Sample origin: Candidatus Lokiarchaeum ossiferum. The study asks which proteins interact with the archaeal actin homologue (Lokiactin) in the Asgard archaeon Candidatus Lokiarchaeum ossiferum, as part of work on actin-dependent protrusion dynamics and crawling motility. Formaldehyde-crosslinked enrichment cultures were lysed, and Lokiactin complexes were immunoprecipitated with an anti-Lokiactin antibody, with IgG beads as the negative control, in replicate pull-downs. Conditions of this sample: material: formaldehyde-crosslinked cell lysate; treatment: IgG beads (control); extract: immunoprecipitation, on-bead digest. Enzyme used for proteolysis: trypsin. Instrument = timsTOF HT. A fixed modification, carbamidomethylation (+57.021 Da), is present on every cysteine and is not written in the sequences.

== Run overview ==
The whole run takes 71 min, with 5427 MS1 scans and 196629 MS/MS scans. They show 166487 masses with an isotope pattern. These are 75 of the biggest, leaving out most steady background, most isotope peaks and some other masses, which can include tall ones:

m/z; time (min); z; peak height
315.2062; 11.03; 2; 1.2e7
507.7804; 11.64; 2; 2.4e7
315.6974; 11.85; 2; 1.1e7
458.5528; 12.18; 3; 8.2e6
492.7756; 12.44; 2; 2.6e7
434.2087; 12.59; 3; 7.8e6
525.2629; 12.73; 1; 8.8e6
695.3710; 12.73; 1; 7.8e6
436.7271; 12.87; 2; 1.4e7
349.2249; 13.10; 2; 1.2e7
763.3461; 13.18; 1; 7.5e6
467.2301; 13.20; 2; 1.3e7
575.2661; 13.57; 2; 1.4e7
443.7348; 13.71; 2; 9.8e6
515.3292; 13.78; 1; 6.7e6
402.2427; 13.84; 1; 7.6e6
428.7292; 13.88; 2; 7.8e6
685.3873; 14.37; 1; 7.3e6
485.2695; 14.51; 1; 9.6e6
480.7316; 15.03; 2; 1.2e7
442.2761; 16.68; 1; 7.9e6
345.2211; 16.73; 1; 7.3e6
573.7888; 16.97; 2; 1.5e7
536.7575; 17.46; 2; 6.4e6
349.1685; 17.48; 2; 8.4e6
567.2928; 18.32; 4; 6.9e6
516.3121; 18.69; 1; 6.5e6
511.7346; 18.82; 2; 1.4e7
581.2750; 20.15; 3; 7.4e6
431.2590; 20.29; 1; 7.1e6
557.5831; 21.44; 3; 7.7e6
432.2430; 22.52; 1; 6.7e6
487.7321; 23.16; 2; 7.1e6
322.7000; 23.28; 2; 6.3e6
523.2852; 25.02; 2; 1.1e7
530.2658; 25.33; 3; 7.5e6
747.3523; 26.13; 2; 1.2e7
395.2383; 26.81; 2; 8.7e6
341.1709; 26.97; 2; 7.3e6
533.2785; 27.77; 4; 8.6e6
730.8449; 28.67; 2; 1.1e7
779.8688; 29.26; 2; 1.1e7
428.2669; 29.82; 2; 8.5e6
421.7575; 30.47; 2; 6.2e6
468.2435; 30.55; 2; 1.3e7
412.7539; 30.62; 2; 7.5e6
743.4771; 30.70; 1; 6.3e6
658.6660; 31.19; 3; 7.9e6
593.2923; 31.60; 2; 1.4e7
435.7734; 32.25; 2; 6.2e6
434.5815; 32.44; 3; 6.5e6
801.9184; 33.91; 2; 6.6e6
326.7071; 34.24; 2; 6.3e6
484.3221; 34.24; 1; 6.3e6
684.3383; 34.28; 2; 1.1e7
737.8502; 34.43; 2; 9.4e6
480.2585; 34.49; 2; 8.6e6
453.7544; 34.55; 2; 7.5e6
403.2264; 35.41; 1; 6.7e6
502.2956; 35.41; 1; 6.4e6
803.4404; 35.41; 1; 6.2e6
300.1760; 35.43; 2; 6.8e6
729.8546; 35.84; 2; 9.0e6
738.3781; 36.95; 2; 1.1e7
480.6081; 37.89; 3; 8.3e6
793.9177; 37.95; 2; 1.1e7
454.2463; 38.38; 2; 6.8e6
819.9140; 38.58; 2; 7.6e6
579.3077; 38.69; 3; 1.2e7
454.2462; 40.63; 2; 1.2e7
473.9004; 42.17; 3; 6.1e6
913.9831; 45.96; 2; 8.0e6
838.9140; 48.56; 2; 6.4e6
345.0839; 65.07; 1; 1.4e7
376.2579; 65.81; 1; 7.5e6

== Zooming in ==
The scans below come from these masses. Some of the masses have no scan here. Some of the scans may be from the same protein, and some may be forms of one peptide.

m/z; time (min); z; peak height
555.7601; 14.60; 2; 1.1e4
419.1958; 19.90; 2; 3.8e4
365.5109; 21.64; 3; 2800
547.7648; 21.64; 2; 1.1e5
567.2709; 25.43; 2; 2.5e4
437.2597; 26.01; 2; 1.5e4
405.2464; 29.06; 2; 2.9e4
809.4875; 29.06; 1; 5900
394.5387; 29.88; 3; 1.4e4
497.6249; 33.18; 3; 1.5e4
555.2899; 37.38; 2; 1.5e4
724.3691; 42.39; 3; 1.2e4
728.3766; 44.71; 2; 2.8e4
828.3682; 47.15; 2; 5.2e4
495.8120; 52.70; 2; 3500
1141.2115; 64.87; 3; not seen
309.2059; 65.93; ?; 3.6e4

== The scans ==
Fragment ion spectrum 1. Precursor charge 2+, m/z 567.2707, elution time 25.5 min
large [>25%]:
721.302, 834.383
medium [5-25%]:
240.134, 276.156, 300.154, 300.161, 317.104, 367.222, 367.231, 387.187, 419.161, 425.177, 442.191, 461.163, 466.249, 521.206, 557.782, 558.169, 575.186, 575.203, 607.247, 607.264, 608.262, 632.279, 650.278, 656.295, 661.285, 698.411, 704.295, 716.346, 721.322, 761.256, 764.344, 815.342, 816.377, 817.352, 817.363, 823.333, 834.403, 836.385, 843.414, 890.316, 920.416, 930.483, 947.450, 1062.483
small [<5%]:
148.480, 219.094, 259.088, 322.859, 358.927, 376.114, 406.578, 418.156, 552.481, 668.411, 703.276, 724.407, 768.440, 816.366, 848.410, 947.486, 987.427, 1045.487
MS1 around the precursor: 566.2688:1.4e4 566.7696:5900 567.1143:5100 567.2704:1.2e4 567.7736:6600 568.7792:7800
Matched peaks:
ion	m/z
y2	276.156
b3	300.154
y3-H2O	387.187
y5	607.264
y6-H2O	703.276
y6	721.302
y7-H2O	816.377
y7-NH3	817.352
y7	834.383
y8	947.486
b9	987.427
y9-NH3	1045.487
y9	1062.483
Candidates: {"ADLLNSDEEK": 0.99}

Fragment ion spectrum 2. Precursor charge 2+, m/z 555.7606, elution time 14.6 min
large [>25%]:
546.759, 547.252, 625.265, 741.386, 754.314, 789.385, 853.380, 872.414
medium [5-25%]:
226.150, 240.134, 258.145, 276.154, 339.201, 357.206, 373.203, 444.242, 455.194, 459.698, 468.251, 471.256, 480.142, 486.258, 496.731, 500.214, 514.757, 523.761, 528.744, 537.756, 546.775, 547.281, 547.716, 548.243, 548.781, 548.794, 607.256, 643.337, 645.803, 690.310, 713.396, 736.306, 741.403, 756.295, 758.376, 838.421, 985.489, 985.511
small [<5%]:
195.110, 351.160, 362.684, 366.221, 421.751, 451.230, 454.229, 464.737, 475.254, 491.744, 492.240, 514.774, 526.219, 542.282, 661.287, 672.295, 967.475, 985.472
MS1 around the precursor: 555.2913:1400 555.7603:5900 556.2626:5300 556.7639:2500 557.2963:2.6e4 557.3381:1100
Matched peaks:
ion	m/z
b2-H2O	240.134
b2	258.145
y2	276.154
b3-H2O	339.201
b3	357.206
b4-H2O	468.251
b4	486.258
parent-CH4SO(2+)	523.761
parent-H2O(2+)	546.759
parent-NH3(2+)	547.252
y5-H2O	607.256
y5	625.265
y6-CH4SO	690.310
y6-H2O	736.306
y6	754.314
y7-CH4SO	789.385
y7	853.380
Candidates: {"EKVEAMM(ox)EK": 0.55, "EKVEAM(ox)MEK": 0.40}

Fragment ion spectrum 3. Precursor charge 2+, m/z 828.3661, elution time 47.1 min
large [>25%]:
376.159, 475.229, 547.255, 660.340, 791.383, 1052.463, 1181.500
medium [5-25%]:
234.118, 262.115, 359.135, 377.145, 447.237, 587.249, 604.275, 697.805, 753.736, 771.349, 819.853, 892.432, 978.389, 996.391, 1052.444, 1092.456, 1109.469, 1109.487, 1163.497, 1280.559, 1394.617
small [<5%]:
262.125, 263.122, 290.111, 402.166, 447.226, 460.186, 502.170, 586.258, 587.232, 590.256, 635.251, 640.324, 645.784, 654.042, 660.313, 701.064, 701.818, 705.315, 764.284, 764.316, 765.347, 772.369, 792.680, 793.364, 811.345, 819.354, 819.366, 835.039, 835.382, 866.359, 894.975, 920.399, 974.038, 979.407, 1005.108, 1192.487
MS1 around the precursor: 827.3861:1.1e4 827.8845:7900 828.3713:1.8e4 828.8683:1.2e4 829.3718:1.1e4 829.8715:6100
Matched peaks:
ion	m/z
b2	262.115
b3-NH3	359.135
b3	376.159
a4	447.237
b4	475.229
y5	547.255
b5-H2O	586.258
b5-NH3	587.249
b5	604.275
y6	660.340
y12(2+)	697.805
b6	764.316
y13(2+)	771.349
y7	791.383
parent-H2O(2+)	819.354
parent-NH3(2+)	819.853
y8	892.432
b8-H2O	978.389
b8	996.391
y9	1052.463
b9-NH3	1092.456
b9	1109.469
y10-H2O	1163.497
y10	1181.500
y11	1280.559
y12	1394.617
Candidates: {"NFNVECTMLPDGMK": 0.99}

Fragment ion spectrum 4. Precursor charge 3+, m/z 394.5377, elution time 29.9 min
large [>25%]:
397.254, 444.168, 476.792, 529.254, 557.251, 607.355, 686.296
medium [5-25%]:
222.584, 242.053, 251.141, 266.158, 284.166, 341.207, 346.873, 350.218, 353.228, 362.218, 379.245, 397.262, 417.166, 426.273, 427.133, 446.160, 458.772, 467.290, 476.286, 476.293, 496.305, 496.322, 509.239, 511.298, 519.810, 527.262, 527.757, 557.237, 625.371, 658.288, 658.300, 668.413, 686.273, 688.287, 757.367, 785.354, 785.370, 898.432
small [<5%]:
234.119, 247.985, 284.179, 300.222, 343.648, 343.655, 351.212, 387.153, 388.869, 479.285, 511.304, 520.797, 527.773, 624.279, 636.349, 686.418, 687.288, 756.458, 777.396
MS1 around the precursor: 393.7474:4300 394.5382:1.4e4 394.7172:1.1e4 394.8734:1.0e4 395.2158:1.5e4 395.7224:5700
Matched peaks: no ion series assigned
Candidates: unassigned

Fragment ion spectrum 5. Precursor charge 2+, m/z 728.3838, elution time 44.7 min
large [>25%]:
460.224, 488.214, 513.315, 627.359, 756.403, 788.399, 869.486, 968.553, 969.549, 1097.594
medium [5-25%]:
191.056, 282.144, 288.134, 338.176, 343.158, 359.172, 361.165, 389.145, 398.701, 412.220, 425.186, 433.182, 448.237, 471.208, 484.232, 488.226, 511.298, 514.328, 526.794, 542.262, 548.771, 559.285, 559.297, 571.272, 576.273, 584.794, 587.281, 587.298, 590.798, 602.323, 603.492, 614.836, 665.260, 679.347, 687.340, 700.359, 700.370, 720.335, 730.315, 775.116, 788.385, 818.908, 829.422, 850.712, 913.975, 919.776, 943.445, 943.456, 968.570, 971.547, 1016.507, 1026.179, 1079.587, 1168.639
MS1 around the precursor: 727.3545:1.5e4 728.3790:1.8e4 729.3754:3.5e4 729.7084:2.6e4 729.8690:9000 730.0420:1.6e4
Matched peaks:
ion	m/z
b3	288.134
b4	359.172
a5	460.224
b5	488.214
y4	513.315
b6	587.281
y5	627.359
b7	700.370
y6	756.403
b8	829.422
y7	869.486
b9	943.456
y8	968.553
y8 iso1	969.549
y9-H2O	1079.587
y9	1097.594
y10	1168.639
Candidates: {"VGMAEVLENPQIR": 0.99}

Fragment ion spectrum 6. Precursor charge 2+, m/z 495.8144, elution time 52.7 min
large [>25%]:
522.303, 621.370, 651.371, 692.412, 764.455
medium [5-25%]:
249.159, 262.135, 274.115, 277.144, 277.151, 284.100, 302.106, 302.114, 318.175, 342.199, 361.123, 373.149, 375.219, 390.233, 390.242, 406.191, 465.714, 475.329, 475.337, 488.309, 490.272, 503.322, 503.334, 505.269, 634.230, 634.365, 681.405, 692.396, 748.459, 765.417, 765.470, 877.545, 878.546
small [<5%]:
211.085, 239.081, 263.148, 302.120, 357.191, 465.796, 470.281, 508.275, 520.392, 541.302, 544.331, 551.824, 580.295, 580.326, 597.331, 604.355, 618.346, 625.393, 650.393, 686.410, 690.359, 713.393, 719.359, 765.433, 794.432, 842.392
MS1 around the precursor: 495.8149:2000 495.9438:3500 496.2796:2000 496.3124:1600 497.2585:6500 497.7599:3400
Matched peaks: no ion series assigned
Candidates: not identified

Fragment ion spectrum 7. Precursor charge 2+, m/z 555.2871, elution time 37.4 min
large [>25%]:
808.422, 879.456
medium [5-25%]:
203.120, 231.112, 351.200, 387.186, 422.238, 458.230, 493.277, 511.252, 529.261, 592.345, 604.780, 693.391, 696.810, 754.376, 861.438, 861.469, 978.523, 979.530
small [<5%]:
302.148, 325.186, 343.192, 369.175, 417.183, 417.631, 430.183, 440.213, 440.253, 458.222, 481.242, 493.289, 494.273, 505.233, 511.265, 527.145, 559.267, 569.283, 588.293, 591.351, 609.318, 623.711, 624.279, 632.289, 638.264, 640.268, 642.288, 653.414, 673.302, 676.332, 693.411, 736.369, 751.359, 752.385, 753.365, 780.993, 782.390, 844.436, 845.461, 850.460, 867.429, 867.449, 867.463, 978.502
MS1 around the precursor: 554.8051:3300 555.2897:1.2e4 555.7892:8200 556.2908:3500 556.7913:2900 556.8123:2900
Matched peaks:
ion	m/z
a2	203.120
b2	231.112
b3	302.148
y3	351.200
int VADT	387.186
b4	417.183
y4	422.238
y5	493.277
y6	592.345
y7	693.391
y8	808.422
y9-H2O	861.438
y9	879.456
y10	978.523
y10 iso1	979.530
Candidates: {"MVADTVAAFGK": 0.99}

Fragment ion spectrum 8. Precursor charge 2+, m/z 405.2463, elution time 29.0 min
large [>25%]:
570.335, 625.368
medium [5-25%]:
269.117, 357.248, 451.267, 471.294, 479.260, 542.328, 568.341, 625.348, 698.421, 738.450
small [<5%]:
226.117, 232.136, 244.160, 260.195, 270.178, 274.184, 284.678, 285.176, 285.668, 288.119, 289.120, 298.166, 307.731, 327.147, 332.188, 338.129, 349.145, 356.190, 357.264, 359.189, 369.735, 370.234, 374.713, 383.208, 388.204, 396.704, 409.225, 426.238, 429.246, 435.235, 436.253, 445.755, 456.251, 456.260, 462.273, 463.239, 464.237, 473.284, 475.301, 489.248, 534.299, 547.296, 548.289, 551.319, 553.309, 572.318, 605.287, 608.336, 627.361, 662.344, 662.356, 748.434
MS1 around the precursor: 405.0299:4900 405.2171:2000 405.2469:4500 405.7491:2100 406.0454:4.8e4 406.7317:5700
Matched peaks:
ion	m/z
y2	260.195
y5(2+)	284.678
y3	357.248
y7(2+)	369.735
b5-H2O	435.235
y4	471.294
y5-NH3	551.319
y5	568.341
y6-NH3	608.336
y6	625.368
y7	738.450
Candidates: {"ALGPNPLK": 0.99}

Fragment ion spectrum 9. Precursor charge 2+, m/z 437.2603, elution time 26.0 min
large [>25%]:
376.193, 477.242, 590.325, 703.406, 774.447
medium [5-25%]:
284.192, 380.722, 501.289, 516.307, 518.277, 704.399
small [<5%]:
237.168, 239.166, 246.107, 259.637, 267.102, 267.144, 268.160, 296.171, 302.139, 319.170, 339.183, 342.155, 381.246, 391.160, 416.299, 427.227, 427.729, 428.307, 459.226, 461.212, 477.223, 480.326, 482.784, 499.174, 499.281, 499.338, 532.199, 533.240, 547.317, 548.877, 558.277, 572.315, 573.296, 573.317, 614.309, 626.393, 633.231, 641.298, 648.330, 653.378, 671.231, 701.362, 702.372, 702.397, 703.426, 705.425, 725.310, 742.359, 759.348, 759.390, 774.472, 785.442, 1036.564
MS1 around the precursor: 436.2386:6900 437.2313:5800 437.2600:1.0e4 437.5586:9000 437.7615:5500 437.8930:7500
Matched peaks:
ion	m/z
int TGS	246.107
y3	319.170
y4	376.193
y5-H2O	459.226
y5	477.242
y6-H2O	572.315
y6-NH3	573.296
y6	590.325
y7	703.406
y8	774.447
Candidates: {"VAIITGSGR": 0.99}

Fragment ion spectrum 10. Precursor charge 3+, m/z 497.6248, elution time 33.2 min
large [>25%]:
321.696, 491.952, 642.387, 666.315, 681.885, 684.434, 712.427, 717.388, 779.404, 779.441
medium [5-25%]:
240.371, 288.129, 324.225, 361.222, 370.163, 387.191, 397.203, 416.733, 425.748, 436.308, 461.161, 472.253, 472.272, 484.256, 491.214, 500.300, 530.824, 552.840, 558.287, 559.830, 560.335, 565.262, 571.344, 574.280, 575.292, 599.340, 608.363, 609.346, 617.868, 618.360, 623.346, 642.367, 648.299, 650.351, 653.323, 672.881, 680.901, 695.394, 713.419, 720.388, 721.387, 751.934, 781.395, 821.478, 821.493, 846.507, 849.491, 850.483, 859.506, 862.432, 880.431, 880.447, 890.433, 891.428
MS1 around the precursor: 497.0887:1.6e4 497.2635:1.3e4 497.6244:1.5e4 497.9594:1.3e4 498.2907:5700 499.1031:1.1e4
Matched peaks:
ion	m/z
y6(2+)	321.696
b3-NH3	370.163
b3	387.191
b7-NH3(2+)	416.733
parent-NH3(3+)	491.952
y10(2+)	552.840
a5	571.344
b5	599.340
y11-H2O(2+)	608.363
b11(2+)	623.346
y6	642.387
b12(2+)	672.881
y12(2+)	681.885
a6	684.434
b6-NH3	695.394
b6	712.427
y7	779.441
a7	821.493
b7	849.491
Candidates: {"KEEIVLHPIGEVK": 0.99}

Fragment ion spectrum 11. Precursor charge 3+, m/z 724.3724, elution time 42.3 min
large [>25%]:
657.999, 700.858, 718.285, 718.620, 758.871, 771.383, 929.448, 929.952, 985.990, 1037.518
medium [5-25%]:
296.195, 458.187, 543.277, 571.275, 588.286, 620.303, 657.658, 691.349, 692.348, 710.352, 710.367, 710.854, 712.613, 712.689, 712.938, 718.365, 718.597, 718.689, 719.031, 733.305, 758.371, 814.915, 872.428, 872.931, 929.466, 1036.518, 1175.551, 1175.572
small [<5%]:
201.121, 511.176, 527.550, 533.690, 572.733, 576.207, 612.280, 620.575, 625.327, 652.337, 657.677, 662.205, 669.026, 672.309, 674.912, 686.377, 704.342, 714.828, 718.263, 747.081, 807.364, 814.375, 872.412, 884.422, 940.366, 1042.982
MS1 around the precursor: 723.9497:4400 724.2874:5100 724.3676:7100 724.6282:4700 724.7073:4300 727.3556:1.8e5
Matched peaks:
ion	m/z
b2	201.121
b3-H2O	296.195
int NDID	458.187
b5	543.277
y10(2+)	588.286
int PKPCE	612.280
y11(2+)	652.337
y17(3+)	657.658
y18(3+)	691.349
y12-NH3(2+)	692.348
y12(2+)	700.858
parent-H2O(3+)	718.365
parent-NH3(3+)	718.689
y13(2+)	758.371
y13(2+) iso1	758.871
b7	771.383
y14(2+)	814.915
y15(2+)	872.428
y15(2+) iso1	872.931
y16(2+)	929.448
y16(2+) iso1	929.952
y17(2+)	985.990
y18(2+)	1036.518
y10	1175.551
Candidates: {"VTINDIDPKPCEETVAELK": 0.99}

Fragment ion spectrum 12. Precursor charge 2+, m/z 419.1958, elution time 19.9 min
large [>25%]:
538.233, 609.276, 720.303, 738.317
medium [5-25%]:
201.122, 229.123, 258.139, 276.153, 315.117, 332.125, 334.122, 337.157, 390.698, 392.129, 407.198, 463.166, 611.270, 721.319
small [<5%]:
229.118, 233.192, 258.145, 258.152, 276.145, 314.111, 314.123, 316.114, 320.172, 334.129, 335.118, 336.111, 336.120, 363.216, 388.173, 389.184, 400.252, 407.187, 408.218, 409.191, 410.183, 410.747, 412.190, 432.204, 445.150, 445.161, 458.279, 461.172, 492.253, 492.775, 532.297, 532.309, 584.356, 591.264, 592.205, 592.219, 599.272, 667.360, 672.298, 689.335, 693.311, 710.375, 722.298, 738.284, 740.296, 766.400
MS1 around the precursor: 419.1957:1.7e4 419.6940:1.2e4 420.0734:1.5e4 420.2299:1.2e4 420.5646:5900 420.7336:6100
Matched peaks:
ion	m/z
a2	201.122
b2	229.118
y2-H2O	258.145
y2	276.153
int EAM	332.125
y3-H2O	389.184
int MME	392.129
y3	407.198
parent-H2O(2+)	410.183
int EAMM	463.166
y4	538.233
y5-H2O	591.264
y5	609.276
y6-H2O	720.303
y6	738.317
Candidates: {"VEAMMEK": 0.99}

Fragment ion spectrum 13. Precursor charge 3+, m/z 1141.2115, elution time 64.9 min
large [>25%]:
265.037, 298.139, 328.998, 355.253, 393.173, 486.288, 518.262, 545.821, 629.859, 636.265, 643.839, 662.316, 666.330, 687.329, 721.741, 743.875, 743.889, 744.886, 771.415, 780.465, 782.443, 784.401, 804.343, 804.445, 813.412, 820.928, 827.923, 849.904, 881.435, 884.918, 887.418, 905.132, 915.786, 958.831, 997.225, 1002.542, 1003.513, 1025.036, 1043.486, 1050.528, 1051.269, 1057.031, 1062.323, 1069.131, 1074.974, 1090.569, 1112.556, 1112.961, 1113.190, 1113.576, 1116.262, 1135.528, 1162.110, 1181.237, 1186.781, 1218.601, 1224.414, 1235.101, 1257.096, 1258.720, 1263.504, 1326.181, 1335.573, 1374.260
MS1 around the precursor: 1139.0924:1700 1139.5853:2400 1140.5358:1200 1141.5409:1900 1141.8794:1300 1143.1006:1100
Matched peaks: no ion series assigned
Candidates: unidentified

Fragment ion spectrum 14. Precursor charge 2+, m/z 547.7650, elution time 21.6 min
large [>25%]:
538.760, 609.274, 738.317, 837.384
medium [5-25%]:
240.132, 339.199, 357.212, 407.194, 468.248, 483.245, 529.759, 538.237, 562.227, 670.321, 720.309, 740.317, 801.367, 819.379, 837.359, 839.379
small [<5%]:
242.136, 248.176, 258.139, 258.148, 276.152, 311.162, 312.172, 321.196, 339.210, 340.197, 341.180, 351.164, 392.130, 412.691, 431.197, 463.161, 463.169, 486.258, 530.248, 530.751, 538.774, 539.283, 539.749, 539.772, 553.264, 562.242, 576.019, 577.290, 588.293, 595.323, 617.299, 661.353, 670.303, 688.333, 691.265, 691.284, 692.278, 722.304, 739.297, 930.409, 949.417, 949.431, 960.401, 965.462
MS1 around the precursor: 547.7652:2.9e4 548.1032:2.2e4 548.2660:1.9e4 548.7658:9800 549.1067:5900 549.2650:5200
Relative to scan 12, this peptide measures about 257.14 Da heavier. Shared peaks include that scan's y2, y3, y4, y5 and y6. Moved by the same mass: that scan's b2 to 486.258 (b4 here).
Matched peaks:
ion	m/z
b2-H2O	240.132
b2	258.148
y2	276.152
b3-H2O	339.199
b3	357.212
int MME	392.130
y3	407.194
int VEAM	431.197
int EAMM	463.169
b4-H2O	468.248
y8(2+)	483.245
b4	486.258
y4	538.237
parent-H2O(2+)	538.760
b5-H2O	539.283
y5	609.274
b6-H2O	670.321
b6	688.333
y6-H2O	720.309
y6	738.317
b7-H2O	801.367
b7	819.379
y7	837.384
b8-H2O	930.409
y8	965.462
Candidates: {"EKVEAMMEK": 0.99}

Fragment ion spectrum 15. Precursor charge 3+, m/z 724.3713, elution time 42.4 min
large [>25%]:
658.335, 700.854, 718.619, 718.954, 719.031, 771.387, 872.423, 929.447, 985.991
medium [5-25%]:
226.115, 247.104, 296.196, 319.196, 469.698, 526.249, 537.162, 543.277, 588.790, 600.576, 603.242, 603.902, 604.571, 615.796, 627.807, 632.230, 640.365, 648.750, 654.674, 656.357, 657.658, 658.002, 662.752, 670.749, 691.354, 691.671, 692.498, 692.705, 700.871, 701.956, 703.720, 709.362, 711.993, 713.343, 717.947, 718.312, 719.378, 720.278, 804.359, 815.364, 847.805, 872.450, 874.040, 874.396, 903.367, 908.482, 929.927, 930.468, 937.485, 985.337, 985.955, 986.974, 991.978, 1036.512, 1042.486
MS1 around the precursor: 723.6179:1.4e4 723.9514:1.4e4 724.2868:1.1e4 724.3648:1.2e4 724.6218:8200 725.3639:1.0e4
The same precursor as scan 11 and at about the same time. Shared peaks include that scan's b5, b7, y12(2+), y15(2+), y16(2+), y17(2+), y17(3+) and y18(2+).
Matched peaks:
ion	m/z
b3-H2O	296.196
b5-NH3	526.249
b5	543.277
b6	656.357
y17(3+)	657.658
y12(2+)	700.854
b7	771.387
y15(2+)	872.423
y16(2+)	929.447
y17(2+)	985.991
y18(2+)	1036.512
Candidates: {"VTINDIDPKPCEETVAELK": 0.90}

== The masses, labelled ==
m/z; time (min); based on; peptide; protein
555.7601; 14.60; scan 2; EKVEAMM(ox)EK (site uncertain); OsmC family peroxiredoxin (A0ABY6HMS8)
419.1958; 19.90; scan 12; VEAMMEK; OsmC family peroxiredoxin (A0ABY6HMS8)
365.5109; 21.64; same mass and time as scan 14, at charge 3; EKVEAMMEK; OsmC family peroxiredoxin (A0ABY6HMS8)
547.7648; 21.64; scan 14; EKVEAMMEK; OsmC family peroxiredoxin (A0ABY6HMS8)
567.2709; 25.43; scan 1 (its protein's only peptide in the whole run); ADLLNSDEEK; GTP-binding protein (A0ABY6I008) (rests on one peptide)
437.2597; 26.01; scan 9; VAIITGSGR; L-rhamnose 1-dehydrogenase (NADP(+)) (A0ABY6HRK1)
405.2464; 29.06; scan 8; ALGPNPLK; F420-non-reducing hydrogenase vhc iron-sulfur subunit D (A0ABY6HQH3)
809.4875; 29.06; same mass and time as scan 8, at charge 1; ALGPNPLK; F420-non-reducing hydrogenase vhc iron-sulfur subunit D (A0ABY6HQH3)
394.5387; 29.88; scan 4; no label; -
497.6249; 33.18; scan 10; KEEIVLHPIGEVK; TsaA-like domain-containing protein (A0ABY6HV55)
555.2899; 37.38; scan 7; MVADTVAAFGK; L-rhamnose 1-dehydrogenase (NADP(+)) (A0ABY6HRK1)
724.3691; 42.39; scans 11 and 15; VTINDIDPKPCEETVAELK; L-rhamnose 1-dehydrogenase (NADP(+)) (A0ABY6HRK1)
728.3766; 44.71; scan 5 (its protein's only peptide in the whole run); VGMAEVLENPQIR; Response regulatory domain-containing protein (A0ABY6HNI9) (rests on one peptide)
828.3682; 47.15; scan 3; NFNVECTMLPDGMK; OsmC family peroxiredoxin (A0ABY6HMS8)
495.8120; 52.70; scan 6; no label; -
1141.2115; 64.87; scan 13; no label; -
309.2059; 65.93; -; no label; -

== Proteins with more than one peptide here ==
- Scans 2, 3, 12 and 14: 3 peptides of OsmC family peroxiredoxin (NEF87_001101, A0ABY6HMS8). These scans cover residues 24-37 and 136-144 of its 171 residues.
- Scans 7, 9, 11 and 15: 3 peptides of L-rhamnose 1-dehydrogenase (NADP(+)) (NEF87_002425, A0ABY6HRK1). These scans cover residues 9-17, 34-52 and 74-84 of its 263 residues.